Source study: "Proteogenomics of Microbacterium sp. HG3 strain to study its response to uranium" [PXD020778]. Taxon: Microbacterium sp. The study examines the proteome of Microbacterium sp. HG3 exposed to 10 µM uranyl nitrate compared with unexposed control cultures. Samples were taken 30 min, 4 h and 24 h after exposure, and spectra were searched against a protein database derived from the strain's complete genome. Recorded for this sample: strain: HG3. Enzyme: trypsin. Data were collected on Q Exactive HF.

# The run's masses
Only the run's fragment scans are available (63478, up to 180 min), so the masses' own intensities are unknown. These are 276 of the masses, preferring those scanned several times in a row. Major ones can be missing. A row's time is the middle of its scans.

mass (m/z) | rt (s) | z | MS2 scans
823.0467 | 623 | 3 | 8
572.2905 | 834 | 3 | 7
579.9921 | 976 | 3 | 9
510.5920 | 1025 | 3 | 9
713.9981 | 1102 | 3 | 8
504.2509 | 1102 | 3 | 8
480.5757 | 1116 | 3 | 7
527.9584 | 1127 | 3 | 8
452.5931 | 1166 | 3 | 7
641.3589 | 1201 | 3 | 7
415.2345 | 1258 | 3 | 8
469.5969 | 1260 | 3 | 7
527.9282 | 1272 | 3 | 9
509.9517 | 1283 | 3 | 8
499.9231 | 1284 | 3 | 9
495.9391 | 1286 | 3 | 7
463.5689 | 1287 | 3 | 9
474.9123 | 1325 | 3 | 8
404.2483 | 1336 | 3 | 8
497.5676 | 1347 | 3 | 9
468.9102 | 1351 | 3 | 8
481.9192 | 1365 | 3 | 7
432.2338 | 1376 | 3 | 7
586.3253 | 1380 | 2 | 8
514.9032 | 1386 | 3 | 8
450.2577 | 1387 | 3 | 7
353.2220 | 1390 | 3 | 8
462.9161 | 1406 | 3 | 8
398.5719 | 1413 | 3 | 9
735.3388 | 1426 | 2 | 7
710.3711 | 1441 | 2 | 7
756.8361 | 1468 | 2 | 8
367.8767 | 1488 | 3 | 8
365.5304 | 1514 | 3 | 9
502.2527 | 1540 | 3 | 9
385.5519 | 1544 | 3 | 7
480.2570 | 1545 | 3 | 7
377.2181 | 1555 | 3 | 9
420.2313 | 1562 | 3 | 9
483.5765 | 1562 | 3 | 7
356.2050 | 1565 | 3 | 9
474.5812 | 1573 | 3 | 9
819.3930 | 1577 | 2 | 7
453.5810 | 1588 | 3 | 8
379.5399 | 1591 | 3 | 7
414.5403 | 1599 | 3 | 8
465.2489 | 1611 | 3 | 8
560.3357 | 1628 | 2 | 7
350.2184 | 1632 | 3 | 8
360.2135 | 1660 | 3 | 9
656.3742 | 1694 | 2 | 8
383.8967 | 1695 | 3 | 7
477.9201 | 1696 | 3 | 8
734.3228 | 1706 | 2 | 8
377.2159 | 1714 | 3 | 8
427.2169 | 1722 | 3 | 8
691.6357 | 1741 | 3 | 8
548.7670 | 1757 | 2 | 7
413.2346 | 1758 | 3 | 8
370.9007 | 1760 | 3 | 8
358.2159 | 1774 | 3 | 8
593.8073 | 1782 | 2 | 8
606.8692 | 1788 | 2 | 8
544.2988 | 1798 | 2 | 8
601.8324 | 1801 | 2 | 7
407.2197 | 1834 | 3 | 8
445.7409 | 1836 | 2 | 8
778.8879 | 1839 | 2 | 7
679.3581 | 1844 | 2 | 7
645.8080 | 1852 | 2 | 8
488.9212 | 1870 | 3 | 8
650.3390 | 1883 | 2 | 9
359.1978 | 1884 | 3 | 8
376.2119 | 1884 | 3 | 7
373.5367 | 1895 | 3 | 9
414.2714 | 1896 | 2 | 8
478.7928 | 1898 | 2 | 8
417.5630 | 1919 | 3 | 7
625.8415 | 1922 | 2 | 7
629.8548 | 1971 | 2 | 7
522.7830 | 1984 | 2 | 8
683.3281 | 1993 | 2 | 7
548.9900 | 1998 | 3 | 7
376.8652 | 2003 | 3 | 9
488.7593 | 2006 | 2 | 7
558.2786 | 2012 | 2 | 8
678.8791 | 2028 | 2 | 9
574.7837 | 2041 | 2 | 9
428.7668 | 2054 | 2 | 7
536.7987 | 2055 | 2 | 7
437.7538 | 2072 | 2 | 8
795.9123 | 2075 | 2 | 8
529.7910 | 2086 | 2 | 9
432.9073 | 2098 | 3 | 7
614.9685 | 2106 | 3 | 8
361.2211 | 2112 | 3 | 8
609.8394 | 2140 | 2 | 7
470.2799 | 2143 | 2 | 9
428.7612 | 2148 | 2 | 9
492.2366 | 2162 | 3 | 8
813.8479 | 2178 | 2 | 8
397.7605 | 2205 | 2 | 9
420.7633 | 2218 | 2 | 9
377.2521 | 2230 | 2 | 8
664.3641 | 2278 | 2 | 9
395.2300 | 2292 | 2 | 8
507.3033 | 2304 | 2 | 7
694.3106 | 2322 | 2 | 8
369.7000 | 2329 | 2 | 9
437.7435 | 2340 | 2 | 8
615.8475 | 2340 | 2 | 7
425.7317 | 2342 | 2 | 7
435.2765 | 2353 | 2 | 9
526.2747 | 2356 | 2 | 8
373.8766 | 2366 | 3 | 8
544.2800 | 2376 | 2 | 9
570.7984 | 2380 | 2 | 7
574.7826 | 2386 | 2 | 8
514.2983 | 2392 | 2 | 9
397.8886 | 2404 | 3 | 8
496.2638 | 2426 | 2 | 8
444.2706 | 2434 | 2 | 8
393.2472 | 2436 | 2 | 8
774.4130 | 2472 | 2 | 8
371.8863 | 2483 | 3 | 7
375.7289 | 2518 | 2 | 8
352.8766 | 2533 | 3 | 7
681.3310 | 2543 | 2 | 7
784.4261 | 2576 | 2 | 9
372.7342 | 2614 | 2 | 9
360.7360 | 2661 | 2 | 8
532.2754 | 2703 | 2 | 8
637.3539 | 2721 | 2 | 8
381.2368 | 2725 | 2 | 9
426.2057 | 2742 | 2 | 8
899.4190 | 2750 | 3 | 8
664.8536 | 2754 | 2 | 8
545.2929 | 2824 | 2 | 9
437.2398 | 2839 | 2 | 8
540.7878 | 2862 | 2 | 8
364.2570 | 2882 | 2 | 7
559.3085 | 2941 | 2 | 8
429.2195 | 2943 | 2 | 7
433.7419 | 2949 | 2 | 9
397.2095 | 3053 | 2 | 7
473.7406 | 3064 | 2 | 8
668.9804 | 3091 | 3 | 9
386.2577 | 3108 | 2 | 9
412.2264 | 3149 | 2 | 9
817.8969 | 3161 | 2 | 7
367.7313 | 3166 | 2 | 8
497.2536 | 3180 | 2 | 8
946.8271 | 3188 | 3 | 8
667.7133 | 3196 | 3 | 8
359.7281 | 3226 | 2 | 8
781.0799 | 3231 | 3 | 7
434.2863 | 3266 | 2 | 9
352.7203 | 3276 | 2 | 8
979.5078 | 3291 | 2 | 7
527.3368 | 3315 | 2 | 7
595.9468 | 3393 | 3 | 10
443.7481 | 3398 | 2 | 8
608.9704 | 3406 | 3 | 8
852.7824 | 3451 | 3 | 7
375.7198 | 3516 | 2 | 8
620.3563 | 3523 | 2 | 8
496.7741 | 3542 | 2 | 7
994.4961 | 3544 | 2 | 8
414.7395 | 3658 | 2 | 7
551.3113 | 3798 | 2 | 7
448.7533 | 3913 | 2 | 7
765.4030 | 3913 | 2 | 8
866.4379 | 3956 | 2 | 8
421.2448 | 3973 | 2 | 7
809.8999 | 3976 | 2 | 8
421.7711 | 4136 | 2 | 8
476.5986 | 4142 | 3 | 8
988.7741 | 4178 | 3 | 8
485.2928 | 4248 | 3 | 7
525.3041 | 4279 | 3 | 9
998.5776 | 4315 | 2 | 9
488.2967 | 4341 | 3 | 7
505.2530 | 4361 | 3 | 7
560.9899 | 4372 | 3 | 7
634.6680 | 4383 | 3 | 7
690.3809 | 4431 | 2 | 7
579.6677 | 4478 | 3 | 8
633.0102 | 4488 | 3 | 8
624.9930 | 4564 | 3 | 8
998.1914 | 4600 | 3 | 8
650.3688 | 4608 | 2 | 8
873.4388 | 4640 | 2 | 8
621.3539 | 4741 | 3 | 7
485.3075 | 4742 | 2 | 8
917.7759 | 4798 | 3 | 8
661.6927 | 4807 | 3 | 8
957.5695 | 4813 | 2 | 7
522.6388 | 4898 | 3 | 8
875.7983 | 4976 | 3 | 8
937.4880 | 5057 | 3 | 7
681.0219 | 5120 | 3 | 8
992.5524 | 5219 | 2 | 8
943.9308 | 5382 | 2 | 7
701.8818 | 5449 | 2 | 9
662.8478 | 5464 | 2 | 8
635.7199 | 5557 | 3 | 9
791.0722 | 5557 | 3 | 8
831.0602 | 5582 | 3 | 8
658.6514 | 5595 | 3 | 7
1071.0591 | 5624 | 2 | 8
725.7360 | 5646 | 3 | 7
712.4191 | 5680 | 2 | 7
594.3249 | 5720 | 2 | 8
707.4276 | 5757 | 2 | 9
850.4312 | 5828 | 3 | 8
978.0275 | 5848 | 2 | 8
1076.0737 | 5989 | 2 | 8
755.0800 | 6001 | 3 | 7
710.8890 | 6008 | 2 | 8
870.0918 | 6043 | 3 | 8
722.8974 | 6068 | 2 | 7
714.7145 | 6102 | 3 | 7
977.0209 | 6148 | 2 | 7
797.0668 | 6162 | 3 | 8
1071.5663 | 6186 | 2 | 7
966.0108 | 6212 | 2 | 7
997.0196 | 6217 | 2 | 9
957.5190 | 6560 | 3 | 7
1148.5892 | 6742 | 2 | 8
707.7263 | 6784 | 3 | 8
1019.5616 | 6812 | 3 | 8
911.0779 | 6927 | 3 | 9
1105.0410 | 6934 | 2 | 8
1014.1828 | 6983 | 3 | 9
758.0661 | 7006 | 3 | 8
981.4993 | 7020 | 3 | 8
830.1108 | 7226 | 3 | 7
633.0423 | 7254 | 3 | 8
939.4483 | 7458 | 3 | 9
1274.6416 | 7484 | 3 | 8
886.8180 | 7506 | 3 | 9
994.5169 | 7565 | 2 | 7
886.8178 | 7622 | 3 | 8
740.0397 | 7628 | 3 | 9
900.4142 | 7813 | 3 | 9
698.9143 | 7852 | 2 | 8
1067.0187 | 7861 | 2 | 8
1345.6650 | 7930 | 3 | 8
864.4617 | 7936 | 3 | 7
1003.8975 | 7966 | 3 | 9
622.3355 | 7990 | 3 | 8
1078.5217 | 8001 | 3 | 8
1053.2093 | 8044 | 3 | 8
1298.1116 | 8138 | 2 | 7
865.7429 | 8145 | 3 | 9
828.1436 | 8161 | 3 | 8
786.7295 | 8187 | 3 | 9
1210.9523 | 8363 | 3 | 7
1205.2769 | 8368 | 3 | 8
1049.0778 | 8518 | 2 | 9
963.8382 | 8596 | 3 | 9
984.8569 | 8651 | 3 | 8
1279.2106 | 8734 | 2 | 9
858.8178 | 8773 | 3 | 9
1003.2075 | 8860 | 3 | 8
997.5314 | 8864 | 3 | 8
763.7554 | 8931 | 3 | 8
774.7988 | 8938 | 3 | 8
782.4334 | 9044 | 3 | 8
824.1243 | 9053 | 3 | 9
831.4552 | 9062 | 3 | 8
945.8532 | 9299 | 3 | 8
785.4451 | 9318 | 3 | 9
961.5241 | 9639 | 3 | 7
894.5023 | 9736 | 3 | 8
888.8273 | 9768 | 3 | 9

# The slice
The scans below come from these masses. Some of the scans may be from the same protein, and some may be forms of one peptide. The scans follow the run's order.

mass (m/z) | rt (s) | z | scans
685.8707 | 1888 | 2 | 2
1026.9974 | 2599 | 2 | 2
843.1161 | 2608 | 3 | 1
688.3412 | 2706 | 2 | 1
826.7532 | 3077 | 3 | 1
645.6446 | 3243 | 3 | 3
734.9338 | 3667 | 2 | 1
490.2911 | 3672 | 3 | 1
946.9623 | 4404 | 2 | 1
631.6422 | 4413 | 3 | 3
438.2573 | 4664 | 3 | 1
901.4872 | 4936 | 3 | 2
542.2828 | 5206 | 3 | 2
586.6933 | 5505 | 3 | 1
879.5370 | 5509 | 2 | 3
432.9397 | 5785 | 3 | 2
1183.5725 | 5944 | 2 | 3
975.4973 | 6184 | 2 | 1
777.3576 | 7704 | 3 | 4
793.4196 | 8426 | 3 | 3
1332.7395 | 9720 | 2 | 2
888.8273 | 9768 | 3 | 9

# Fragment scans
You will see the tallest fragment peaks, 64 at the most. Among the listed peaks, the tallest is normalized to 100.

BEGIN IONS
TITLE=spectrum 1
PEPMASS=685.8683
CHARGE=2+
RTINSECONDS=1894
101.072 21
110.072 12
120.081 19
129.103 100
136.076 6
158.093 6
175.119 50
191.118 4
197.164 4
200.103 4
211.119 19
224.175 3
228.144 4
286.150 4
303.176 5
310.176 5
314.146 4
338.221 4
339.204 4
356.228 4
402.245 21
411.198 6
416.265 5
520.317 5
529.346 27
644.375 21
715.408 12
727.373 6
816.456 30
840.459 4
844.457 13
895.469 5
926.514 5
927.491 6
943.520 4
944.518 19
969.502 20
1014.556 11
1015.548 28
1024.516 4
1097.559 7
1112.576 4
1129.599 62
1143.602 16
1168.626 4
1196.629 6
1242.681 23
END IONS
Assigned peaks: 175.12 (y1 +R) | 402.25 (y4 +AGV) | 644.38 (y6 +LE) | 844.46 (y8 +AE) | 943.52 (y9 +V) | 1014.56 (y10 +A) | 1143.60 (y11 +E) | 228.14 (b2 +AR) | 727.37 (b7) | 840.46 (b8 +L) | 969.50 (b9 +E) | 1097.56 (b11 +AG) | 1196.63 (b12 +V) | 158.09 (y1-NH3) | 211.12 (b2-NH3) | 411.20 (b4-NH3) | 1168.63 (a12)
Possible identities: {"AREAVAELEAGVR": 0.90}
Likely interfering peptide: KLNAQTADLLQR/2 at m/z 685.89, with 303.18 (y2) | 356.23 (b3) | 416.27 (y3) | 529.35 (y4) | 715.41 (y6) | 816.46 (y7) | 944.52 (y8) | 1015.55 (y9) | 1129.60 (y10) | 1242.68 (y11)

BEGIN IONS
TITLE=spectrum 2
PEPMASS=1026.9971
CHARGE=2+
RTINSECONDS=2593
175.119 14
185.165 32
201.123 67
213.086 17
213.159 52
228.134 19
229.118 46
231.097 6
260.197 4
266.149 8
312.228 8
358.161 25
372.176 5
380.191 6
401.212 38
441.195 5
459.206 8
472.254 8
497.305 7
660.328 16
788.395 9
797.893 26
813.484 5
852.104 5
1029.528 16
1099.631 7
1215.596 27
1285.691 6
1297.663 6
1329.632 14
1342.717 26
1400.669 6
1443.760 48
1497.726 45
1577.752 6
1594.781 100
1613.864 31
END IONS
Assigned peaks: 175.12 (y1 +R) | 401.21 (y3 +PE) | 472.25 (y4 +A) | 660.33 (y6 +ST) | 788.40 (y7 +Q) | 1029.53 (y9 +QL) | 1215.60 (y11 +GE) | 1329.63 (y12 +N) | 1400.67 (y13 +A) | 1497.73 (y14 +P) | 1594.78 (y15 +P) | 797.89 (y15^2) | 229.12 (b2 +DI) | 358.16 (b3 +E) | 459.21 (b4 +T) | 1577.75 (y15-NH3) | 441.20 (b4-H2O) | 201.12 (a2) | 213.09 (ET-H2O internal) | 231.10 (ET internal) | 266.15 (PPA internal) | 380.19 (PPAN internal)
Possible identities: {"DIETPPANGEQLQSTAPER": 0.99}
Likely interfering peptide: VIVQGITGGEGTKHTALMLK/2 at m/z 1027.08, with 213.16 (b2) | 260.20 (y2) | 312.23 (b3) | 497.31 (b5) | 1099.63 (y10) | 1285.69 (y12) | 1342.72 (y13) | 1443.76 (y14) | 1613.86 (y16)

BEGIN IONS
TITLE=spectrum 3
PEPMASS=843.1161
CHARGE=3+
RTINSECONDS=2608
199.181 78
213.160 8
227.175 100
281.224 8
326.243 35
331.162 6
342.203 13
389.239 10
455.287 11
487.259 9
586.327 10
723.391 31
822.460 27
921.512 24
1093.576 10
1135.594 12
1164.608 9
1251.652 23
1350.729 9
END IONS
Assigned peaks: 331.16 (y4) | 487.26 (y5 +R) | 586.33 (y6 +V) | 723.39 (y7 +H) | 822.46 (y8 +V) | 921.51 (y9 +V) | 1093.58 (y11 +GD) | 1164.61 (y12 +A) | 1251.65 (y13 +S) | 1350.73 (y14 +V) | 227.18 (b2 +LL) | 326.24 (b3 +V) | 199.18 (a2) | 213.16 (LV internal)
Possible identities: {"LLVVSDGREHAVSAGDVVHVRPAGS": 0.99}

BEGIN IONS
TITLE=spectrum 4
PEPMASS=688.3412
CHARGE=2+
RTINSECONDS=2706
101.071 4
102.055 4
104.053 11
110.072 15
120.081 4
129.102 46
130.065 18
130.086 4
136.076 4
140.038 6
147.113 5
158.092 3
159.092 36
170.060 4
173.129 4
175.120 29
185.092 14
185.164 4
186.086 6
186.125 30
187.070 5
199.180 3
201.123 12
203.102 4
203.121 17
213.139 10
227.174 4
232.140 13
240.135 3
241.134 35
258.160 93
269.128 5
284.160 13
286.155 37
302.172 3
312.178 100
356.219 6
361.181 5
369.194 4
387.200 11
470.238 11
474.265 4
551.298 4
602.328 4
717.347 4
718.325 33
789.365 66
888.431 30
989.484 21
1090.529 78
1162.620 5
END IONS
Assigned peaks: 175.12 (y1 +R) | 312.18 (y2 +H) | 718.33 (y6) | 789.37 (y7 +A) | 888.43 (y8 +V) | 989.48 (y9 +T) | 1090.53 (y10 +T) | 286.16 (b2 +WV) | 387.20 (b3 +T) | 158.09 (y1-NH3) | 369.19 (b3-H2O) | 470.24 (b4-H2O) | 258.16 (a2) | 173.13 (VT-CO internal) | 185.09 (TT-H2O internal) | 201.12 (VT internal) | 203.10 (TT internal) | 284.16 (VTT-H2O internal) | 302.17 (VTT internal) | 110.07 (imm H) | 120.08 (imm F) | 159.09 (imm W)
Possible identities: {"WVTTVAGSFDHR": 0.99}

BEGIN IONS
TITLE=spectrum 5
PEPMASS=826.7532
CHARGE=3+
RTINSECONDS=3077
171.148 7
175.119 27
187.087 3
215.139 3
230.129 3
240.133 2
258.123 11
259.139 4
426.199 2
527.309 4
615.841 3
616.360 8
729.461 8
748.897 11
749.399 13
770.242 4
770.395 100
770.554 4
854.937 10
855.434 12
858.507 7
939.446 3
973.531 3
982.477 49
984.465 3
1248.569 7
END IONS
Assigned peaks: 175.12 (y1 +R) | 729.46 (y7) | 858.51 (y8 +E) | 973.53 (y9 +D) | 615.84 (y11^2 +TR) | 748.90 (y13^2 +HE) | 854.94 (y15^2 +PD) | 258.12 (b2 +AW) | 527.31 (b4 +LR) | 770.40 (b6 +QD) | 982.48 (b8 +PD) | 1248.57 (b10 +HE) | 259.14 (y2-NH3) | 230.13 (a2) | 215.14 (IT internal) | 749.40 (y13^2+i) | 855.43 (y15^2+i)
Possible identities: {"AWLRQDPDHETRDELAGVITR": 0.90}

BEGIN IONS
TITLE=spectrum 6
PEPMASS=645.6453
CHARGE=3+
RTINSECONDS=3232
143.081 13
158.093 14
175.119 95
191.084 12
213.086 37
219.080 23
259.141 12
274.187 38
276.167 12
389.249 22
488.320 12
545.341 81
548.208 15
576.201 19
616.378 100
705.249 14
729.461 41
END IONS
Relative to scan 5, the neutral mass is about 543.32 Da lighter. Recurring here: scan 5's y1 and y7. Shifted by that mass: that scan's b10 to 705.25 (b6 here).
Assigned peaks: 175.12 (y1 +R) | 276.17 (y2 +T) | 389.25 (y3 +I) | 488.32 (y4 +V) | 545.34 (y5 +G) | 616.38 (y6 +A) | 729.46 (y7 +L) | 576.20 (b5) | 705.25 (b6 +E) | 158.09 (y1-NH3) | 259.14 (y2-NH3) | 548.21 (a5) | 213.09 (DP internal)
Possible identities: {"[-17.0265]-QDPDHETRDELAGVITR": 0.99}

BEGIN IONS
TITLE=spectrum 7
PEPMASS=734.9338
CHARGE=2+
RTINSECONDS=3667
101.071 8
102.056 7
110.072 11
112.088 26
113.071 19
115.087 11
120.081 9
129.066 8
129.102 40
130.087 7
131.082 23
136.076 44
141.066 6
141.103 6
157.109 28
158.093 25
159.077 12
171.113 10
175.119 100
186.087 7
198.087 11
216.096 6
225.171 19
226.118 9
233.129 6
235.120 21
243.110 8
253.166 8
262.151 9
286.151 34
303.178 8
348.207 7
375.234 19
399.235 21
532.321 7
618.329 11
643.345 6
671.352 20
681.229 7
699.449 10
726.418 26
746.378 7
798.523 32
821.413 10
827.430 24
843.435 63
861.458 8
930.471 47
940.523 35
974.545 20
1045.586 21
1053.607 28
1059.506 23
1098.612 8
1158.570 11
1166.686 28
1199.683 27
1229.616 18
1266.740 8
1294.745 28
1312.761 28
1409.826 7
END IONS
Assigned peaks: 175.12 (y1 +R) | 303.18 (y3 +GA) | 699.45 (y7) | 798.52 (y8 +V) | 1098.61 (y11 +GNE) | 1199.68 (y12 +T) | 1312.76 (y13 +L) | 671.35 (b6) | 827.43 (b8 +VG) | 940.52 (b9 +L) | 1053.61 (b10 +L) | 1166.69 (b11 +L) | 1294.75 (b13 +GA) | 157.11 (y1-H2O) | 158.09 (y1-NH3) | 286.15 (y3-NH3) | 399.24 (y4-NH3) | 253.17 (b2-NH3) | 726.42 (precursor-NH3^2) | 101.07 (GA-CO internal) | 129.07 (GA internal) | 171.11 (GL internal) | 102.06 (imm E) | 112.09 (imm R-NH3)
Possible identities: {"RLTGNEVGLLLGAR": 0.99}
Likely interfering peptide: ASGANLPHLIAVESPQQDISR/3 at m/z 735.05, with 159.08 (b2) | 216.10 (b3) | 262.15 (y2) | 375.23 (y3) | 746.38 (y6) | 843.44 (y7) | 861.46 (b9) | 974.55 (b10) | 1045.59 (b11) | 1059.51 (y9) | 1158.57 (y10) | 1229.62 (y11)

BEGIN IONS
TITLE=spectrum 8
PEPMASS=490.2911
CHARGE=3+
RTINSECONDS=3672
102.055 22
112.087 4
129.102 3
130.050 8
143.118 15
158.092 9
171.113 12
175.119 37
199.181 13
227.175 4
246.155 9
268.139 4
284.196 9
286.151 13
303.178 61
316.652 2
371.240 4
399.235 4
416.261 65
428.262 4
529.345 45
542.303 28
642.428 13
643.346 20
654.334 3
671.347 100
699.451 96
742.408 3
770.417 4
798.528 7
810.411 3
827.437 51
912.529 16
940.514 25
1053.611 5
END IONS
The same neutral mass as scan 7, in a different charge state and at about the same time. Recurring here: that scan's b6, b8, b9, b10, y1, y3 and y7.
Assigned peaks: 175.12 (y1 +R) | 246.16 (y2 +A) | 303.18 (y3 +G) | 416.26 (y4 +L) | 529.35 (y5 +L) | 642.43 (y6 +L) | 699.45 (y7 +G) | 371.24 (b3 +RLT) | 428.26 (b4 +G) | 542.30 (b5 +N) | 671.35 (b6 +E) | 770.42 (b7 +V) | 827.44 (b8 +G) | 940.51 (b9 +L) | 1053.61 (b10 +L) | 158.09 (y1-NH3) | 286.15 (y3-NH3) | 399.24 (y4-NH3) | 810.41 (b8-NH3) | 912.53 (a9) | 143.12 (GL-CO internal) | 171.11 (GL internal) | 199.18 (LL-CO internal) | 227.18 (LL internal) | 284.20 (GLL internal) | 102.06 (imm E) | 112.09 (imm R-NH3)
Possible identities: {"RLTGNEVGLLLGAR": 0.99}

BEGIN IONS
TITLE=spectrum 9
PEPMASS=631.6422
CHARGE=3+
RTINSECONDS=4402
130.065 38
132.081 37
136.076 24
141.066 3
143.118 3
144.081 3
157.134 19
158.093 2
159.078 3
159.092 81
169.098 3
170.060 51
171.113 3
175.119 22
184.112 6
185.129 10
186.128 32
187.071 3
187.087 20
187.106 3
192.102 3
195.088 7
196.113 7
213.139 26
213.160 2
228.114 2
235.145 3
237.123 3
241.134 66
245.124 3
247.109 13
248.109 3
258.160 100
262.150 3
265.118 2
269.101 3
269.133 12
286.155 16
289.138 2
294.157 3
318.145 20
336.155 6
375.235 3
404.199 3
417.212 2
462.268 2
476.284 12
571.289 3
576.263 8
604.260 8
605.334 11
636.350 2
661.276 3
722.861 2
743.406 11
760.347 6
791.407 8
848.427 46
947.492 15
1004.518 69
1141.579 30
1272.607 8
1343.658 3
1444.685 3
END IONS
Assigned peaks: 175.12 (y1 +R) | 262.15 (y2 +S) | 375.24 (y3 +L) | 476.28 (y4 +T) | 605.33 (y5 +E) | 791.41 (y6 +W) | 848.43 (y7 +G) | 947.49 (y8 +V) | 1004.52 (y9 +G) | 1141.58 (y10 +H) | 571.29 (y10^2) | 1272.61 (y11 +M) | 1343.66 (y12 +A) | 1444.69 (y13 +T) | 722.86 (y13^2) | 286.16 (b2 +WV) | 158.09 (y1-NH3) | 245.12 (y2-NH3) | 294.16 (y5-H2O^2) | 258.16 (a2) | 195.09 (HG internal) | 237.12 (YT-CO internal) | 247.11 (YT-H2O internal) | 265.12 (YT internal) | 318.15 (YTA-H2O internal) | 336.16 (YTA internal) | 136.08 (imm Y) | 159.09 (imm W)
Possible identities: {"WVYTAMHGVGWETLSR": 0.99}

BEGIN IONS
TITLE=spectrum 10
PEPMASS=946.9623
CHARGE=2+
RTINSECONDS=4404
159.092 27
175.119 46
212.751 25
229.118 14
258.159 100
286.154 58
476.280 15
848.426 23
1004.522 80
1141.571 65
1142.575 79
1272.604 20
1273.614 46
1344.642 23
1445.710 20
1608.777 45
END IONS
Same neutral mass as scan 9, at another charge and at about the same time. Recurring here: that scan's b2, y1, y4, y7, y9, y10 and y11.
Assigned peaks: 175.12 (y1 +R) | 476.28 (y4 +TLS) | 848.43 (y7 +GWE) | 1004.52 (y9 +GV) | 1141.57 (y10 +H) | 1272.60 (y11 +M) | 286.15 (b2 +WV) | 258.16 (a2) | 159.09 (imm W) | 1142.58 (y10+i)
Possible identities: {"WVYTAMHGVGWETLSR": 0.90}

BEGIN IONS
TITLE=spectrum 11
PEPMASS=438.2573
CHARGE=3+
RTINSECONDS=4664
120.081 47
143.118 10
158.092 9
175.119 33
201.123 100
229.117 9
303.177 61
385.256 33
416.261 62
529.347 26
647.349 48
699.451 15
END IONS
Relative to scan 8, this peptide measures about 156.10 Da lighter. Recurring here: that scan's y1, y3, y4, y5 and y7.
Assigned peaks: 175.12 (y1 +R) | 303.18 (y3 +GA) | 416.26 (y4 +L) | 529.35 (y5 +L) | 699.45 (y7 +GL) | 158.09 (y1-NH3) | 201.12 (EV-CO internal) | 229.12 (EV internal)
Possible identities: {"LTGNEVGLLLGAR": 0.90}

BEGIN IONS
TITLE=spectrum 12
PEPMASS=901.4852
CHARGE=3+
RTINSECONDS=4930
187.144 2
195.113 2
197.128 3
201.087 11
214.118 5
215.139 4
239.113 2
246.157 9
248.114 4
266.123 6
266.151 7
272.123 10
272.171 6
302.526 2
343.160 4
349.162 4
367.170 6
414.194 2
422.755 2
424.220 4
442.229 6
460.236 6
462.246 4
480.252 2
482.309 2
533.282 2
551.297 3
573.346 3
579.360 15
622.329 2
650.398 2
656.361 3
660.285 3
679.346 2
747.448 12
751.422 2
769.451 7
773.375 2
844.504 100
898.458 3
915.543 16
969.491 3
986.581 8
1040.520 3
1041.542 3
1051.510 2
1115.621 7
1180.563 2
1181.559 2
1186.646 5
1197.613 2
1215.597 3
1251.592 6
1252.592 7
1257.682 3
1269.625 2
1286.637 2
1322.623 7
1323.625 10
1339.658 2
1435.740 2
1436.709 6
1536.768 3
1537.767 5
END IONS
Assigned peaks: no ion series assigned
Possible identities: unassigned
A peptide near this m/z would explain some peaks: GAHTLAAEATELFEDAR/2 at m/z 901.44, with 246.16 (y2) | 266.12 (b3) | 367.17 (b4) | 551.30 (b6) | 622.33 (b7) | 1051.51 (y9) | 1251.59 (y11) | 1322.62 (y12)

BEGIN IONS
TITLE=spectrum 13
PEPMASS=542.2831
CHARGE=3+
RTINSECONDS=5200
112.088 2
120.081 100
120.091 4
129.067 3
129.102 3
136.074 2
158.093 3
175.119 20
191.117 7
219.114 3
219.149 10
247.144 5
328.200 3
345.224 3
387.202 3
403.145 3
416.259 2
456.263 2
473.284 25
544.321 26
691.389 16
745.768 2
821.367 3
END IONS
Assigned peaks: 175.12 (y1 +R) | 345.22 (y3 +GL) | 416.26 (y4 +A) | 473.28 (y5 +G) | 544.32 (y6 +A) | 691.39 (y7 +F) | 247.14 (b2 +VF) | 821.37 (b8) | 158.09 (y1-NH3) | 328.20 (y3-NH3) | 219.15 (a2) | 129.07 (AG internal) | 191.12 (FA-CO internal) | 219.11 (FA internal) | 403.15 (DSAE internal) | 112.09 (imm R-NH3) | 120.08 (imm F)
Possible identities: {"VFATDSAELFAGAGLR": 0.99}

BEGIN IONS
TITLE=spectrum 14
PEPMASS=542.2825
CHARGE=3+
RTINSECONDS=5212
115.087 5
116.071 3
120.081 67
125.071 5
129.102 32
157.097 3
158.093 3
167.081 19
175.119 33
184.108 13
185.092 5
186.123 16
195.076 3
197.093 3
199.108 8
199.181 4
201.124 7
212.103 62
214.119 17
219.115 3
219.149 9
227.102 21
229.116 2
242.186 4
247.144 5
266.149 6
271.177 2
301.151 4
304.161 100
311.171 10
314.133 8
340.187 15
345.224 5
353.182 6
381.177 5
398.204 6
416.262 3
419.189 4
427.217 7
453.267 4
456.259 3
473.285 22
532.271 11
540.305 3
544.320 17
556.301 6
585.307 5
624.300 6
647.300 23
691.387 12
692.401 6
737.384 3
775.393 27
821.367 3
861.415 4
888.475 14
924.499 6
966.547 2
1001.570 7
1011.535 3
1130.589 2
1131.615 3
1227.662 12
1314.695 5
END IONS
Same precursor as scan 13 and at about the same time. Shared peaks include that scan's b2, b8, y1, y3, y4, y5, y6 and y7.
Assigned peaks: 175.12 (y1 +R) | 345.22 (y3 +GL) | 416.26 (y4 +A) | 473.29 (y5 +G) | 544.32 (y6 +A) | 691.39 (y7 +F) | 247.14 (b2 +VF) | 821.37 (b8) | 158.09 (y1-NH3) | 271.18 (y2-NH3) | 456.26 (y5-NH3) | 219.15 (a2) | 120.08 (imm F)
Possible identities: {"VFATDSAELFAGAGLR": 0.99}

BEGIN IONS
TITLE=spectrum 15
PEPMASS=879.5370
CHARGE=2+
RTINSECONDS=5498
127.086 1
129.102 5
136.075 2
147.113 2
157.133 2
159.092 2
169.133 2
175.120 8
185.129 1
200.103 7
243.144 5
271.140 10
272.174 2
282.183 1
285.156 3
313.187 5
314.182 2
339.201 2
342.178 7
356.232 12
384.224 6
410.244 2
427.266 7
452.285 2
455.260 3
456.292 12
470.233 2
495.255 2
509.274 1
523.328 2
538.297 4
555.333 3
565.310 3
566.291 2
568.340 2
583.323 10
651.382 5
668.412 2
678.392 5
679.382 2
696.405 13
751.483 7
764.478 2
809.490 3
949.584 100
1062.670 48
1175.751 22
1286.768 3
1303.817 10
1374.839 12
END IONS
Assigned peaks: 175.12 (y1 +R) | 456.29 (y4 +PLA) | 751.48 (y7 +PVV) | 949.58 (y9 +PT) | 1062.67 (y10 +L) | 1175.75 (y11 +I) | 1303.82 (y12 +Q) | 1374.84 (y13 +A) | 285.16 (b4) | 384.22 (b5 +V) | 455.26 (b6 +A) | 583.32 (b7 +Q) | 696.41 (b8 +I) | 809.49 (b9 +L) | 523.33 (y10-NH3^2) | 1286.77 (y12-NH3) | 565.31 (b7-H2O) | 566.29 (b7-NH3) | 678.39 (b8-H2O) | 679.38 (b8-NH3) | 356.23 (a5) | 427.27 (a6) | 668.41 (a8) | 157.13 (LA-CO internal) | 185.13 (LA internal) | 200.10 (AQ internal) | 271.14 (GGGV internal) | 282.18 (PLA internal) | 313.19 (AQI internal) | 452.29 (QILP internal)
Possible identities: {"LGGGVAQILPTPVVPLAR": 0.50, "LGGGVAQILPTPVVPIAR": 0.50}

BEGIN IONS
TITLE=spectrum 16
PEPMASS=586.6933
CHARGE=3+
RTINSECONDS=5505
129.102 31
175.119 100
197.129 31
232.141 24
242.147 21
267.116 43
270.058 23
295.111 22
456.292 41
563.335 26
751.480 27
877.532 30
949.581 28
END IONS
Assigned peaks: 175.12 (y1 +R) | 456.29 (y4 +PLA) | 751.48 (y7 +PVV) | 949.58 (y9 +PT) | 197.13 (PV internal)
Possible identities: {"LGGGVAQILPTPVVPLAR": 0.30, "LGGGVAQILPTPVVPIAR": 0.30}

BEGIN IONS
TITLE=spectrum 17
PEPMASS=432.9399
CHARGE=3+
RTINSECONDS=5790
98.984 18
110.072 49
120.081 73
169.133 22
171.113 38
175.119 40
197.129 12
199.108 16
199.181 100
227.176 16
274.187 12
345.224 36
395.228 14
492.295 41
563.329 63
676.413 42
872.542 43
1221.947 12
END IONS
Assigned peaks: 175.12 (y1 +R) | 274.19 (y2 +V) | 345.22 (y3 +A) | 492.30 (y4 +F) | 563.33 (y5 +A) | 676.41 (y6 +L) | 872.54 (y8 +PV) | 227.18 (b2 +LL) | 199.18 (a2) | 169.13 (PV-CO internal) | 171.11 (AV internal) | 197.13 (PV internal) | 199.11 (PT internal) | 395.23 (PTPV internal) | 120.08 (imm F)
Possible identities: {"LLPTPVLAFAVR": 0.99}

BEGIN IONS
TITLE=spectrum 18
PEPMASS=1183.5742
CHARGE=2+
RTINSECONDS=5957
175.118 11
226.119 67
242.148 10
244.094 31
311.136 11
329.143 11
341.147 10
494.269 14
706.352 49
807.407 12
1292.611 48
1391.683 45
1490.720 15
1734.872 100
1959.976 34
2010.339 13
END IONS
Assigned peaks: 175.12 (y1 +R) | 494.27 (y4 +ATF) | 706.35 (y6 +PD) | 807.41 (y7 +T) | 1292.61 (y11) | 1391.68 (y12 +V) | 1490.72 (y13 +V) | 1734.87 (y15 +PF) | 1959.98 (y17 +PQ) | 244.09 (b3 +DAG) | 226.12 (PQ internal) | 242.15 (QL internal)
Possible identities: {"DAGYPQPFVVDEQLTPDATFR": 0.99}

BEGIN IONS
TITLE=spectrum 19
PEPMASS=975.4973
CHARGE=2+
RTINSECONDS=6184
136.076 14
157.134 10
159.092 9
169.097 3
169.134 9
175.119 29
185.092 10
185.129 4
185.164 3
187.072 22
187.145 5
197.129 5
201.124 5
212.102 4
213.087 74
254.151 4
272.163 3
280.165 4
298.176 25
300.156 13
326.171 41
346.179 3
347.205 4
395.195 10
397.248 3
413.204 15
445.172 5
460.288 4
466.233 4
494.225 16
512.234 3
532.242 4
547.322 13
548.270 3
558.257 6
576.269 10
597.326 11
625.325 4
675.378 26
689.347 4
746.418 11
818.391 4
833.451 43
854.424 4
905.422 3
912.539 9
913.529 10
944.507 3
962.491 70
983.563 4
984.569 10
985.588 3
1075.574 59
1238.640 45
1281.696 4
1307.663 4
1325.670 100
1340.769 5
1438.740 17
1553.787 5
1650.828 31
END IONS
Assigned peaks: 175.12 (y1 +R) | 347.21 (y3 +AT) | 460.29 (y4 +L) | 547.32 (y5 +S) | 675.38 (y7 +GA) | 746.42 (y8 +A) | 833.45 (y9 +S) | 962.49 (y10 +E) | 1075.57 (y11 +I) | 1238.64 (y12 +Y) | 1325.67 (y13 +S) | 1438.74 (y14 +I) | 1553.79 (y15 +D) | 1650.83 (y16 +P) | 187.07 (b2 +EG) | 300.16 (b3 +L) | 512.23 (b5 +PD) | 625.33 (b6 +I) | 1307.66 (y13-H2O) | 494.23 (b5-H2O) | 272.16 (a3) | 597.33 (a6) | 157.13 (LA-CO internal) | 185.09 (PD-CO internal) | 185.13 (LA internal) | 201.12 (IS internal) | 213.09 (PD internal) | 326.17 (LPD internal) | 413.20 (PDIS internal) | 576.27 (PDISY internal) | 689.35 (PDISYI internal) | 136.08 (imm Y)
Possible identities: {"EGLPDISYIESAGASLATR": 0.99}

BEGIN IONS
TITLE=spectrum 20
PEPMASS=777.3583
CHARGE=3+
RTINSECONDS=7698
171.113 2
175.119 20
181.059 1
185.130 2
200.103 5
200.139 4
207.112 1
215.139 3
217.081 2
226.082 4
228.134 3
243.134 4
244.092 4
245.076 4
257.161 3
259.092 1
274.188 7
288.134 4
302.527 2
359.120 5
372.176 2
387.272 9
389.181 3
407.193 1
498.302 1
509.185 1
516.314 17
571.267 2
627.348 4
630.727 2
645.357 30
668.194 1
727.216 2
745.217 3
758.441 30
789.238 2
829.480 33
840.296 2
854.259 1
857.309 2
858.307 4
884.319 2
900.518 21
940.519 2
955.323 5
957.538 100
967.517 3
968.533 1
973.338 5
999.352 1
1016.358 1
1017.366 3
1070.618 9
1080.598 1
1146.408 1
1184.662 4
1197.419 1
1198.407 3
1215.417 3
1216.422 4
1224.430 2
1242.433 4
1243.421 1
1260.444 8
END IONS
Assigned peaks: no ion series assigned
Possible identities: unassigned

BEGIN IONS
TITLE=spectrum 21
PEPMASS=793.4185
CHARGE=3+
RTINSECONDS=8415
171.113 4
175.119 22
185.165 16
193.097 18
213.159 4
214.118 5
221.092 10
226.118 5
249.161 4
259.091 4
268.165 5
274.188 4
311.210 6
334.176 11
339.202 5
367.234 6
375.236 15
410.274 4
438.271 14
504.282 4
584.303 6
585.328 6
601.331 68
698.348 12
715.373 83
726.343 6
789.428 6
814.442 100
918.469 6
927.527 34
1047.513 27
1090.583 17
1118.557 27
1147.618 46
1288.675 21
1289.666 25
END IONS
Assigned peaks: 175.12 (y1 +R) | 274.19 (y2 +V) | 375.24 (y3 +T) | 504.28 (y4 +E) | 601.33 (y5 +P) | 715.37 (y6 +N) | 814.44 (y7 +V) | 927.53 (y8 +L) | 1090.58 (y9 +Y) | 1147.62 (y10 +G) | 226.12 (b3 +APG) | 339.20 (b4 +I) | 438.27 (b5 +V) | 789.43 (b8 +FGF) | 918.47 (b9 +E) | 1047.51 (b10 +E) | 1118.56 (b11 +A) | 1288.68 (b13 +LG) | 584.30 (y5-NH3) | 698.35 (y6-NH3) | 311.21 (a4) | 410.27 (a5) | 171.11 (GI internal) | 185.17 (IV-CO internal) | 193.10 (GY-CO internal) | 213.16 (IV internal) | 214.12 (VN internal) | 221.09 (GY internal) | 259.09 (EE internal) | 268.17 (PGI internal) | 334.18 (LGY internal) | 367.23 (PGIV internal)
Possible identities: {"APGIVFGFEEALGYLVNPETVR": 0.99}

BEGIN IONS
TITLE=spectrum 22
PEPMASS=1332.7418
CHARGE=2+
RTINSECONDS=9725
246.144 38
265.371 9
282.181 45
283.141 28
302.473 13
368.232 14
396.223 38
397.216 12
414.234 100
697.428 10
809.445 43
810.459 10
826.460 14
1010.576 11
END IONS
Assigned peaks: 246.14 (y2 +LN) | 414.23 (y4 +PA) | 809.45 (y8) | 697.43 (b7) | 826.46 (b8 +E) | 1010.58 (b10 +LA) | 396.22 (y4-H2O) | 397.22 (y4-NH3) | 282.18 (LPA internal) | 283.14 (PAN internal)
Possible identities: {"VALTALQELAADLYAGGVVPANLPALN": 0.60}

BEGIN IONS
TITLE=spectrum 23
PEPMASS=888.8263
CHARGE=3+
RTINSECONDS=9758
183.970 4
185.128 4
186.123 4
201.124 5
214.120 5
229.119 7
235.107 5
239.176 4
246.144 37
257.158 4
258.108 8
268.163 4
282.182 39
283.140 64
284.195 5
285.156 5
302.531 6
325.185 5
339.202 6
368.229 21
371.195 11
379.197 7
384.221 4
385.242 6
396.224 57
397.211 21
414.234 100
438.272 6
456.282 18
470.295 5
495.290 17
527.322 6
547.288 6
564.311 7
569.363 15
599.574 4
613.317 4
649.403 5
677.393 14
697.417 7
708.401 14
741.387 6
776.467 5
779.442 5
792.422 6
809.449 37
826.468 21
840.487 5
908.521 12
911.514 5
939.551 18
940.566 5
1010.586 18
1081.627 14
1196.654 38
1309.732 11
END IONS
Assigned peaks: 246.14 (y2 +LN) | 414.23 (y4 +PA) | 527.32 (y5 +L) | 809.45 (y8 +PAN) | 908.52 (y9 +V) | 284.20 (b3 +VAL) | 385.24 (b4 +T) | 456.28 (b5 +A) | 569.36 (b6 +L) | 697.42 (b7 +Q) | 826.47 (b8 +E) | 939.55 (b9 +L) | 1010.59 (b10 +A) | 1081.63 (b11 +A) | 1196.65 (b12 +D) | 1309.73 (b13 +L) | 229.12 (y2-NH3) | 396.22 (y4-H2O) | 397.21 (y4-NH3) | 792.42 (y8-NH3) | 438.27 (b5-H2O) | 185.13 (AL internal) | 214.12 (GGV internal) | 235.11 (YA internal) | 258.11 (QE internal) | 268.16 (VPA internal) | 282.18 (LPA internal) | 283.14 (PAN internal) | 285.16 (AGGV internal) | 325.19 (NLP internal) | 371.20 (LQE internal) | 564.31 (PANLPA internal)
Possible identities: {"VALTALQELAADLYAGGVVPANLPALN": 0.99}

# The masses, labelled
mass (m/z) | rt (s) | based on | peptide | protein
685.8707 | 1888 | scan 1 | AREAVAELEAGVR | Phosphomannomutase (A0A4Y4B3D1)
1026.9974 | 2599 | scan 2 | DIETPPANGEQLQSTAPER | -
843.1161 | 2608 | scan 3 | LLVVSDGREHAVSAGDVVHVRPAGS | -
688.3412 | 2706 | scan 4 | WVTTVAGSFDHR | Dihydrolipoamide acetyltransferase component of pyruvate dehydrogenase complex (A0A4Y4B106)
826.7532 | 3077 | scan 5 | AWLRQDPDHETRDELAGVITR | Phosphomannomutase (A0A4Y4B3D1)
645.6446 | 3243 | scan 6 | [-17.0265]-QDPDHETRDELAGVITR | Phosphomannomutase (A0A4Y4B3D1)
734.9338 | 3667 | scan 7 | RLTGNEVGLLLGAR | Phosphomannomutase (A0A4Y4B3D1)
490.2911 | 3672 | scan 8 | RLTGNEVGLLLGAR | Phosphomannomutase (A0A4Y4B3D1)
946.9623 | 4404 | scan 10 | WVYTAMHGVGWETLSR | Phosphomannomutase (A0A4Y4B3D1)
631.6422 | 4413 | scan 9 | WVYTAMHGVGWETLSR | Phosphomannomutase (A0A4Y4B3D1)
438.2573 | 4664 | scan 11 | LTGNEVGLLLGAR | Phosphomannomutase (A0A4Y4B3D1)
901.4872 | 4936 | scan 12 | unlabelled | -
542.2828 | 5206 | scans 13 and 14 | VFATDSAELFAGAGLR | Phosphomannomutase (A0A4Y4B3D1)
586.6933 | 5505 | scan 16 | LGGGVAQILPTPVVPLAR (only a guess) | -
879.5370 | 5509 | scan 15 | LGGGVAQILPTPVVPLAR (I or L uncertain) | -
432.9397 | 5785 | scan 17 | LLPTPVLAFAVR | Phosphomannomutase (A0A4Y4B3D1)
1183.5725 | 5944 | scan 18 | DAGYPQPFVVDEQLTPDATFR | Phosphomannomutase (A0A4Y4B3D1)
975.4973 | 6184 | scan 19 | EGLPDISYIESAGASLATR | -
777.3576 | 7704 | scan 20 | unlabelled | -
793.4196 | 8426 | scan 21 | APGIVFGFEEALGYLVNPETVR | Phosphomannomutase (A0A4Y4B3D1)
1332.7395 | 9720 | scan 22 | VALTALQELAADLYAGGVVPANLPALN (uncertain) | -
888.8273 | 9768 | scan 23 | VALTALQELAADLYAGGVVPANLPALN | -

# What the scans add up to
- Scans 1, 5, 6, 7, 8, 9, 10, 11, 13, 14, 17, 18 and 21: 10 peptides of Phosphomannomutase (MLI01_12000, A0A4Y4B3D1, Microbacterium maritypicum). These scans cover residues 11-31, 108-123, 130-141, 236-251, 255-275, 328-341, 388-409 and 537-549 of its 556 residues.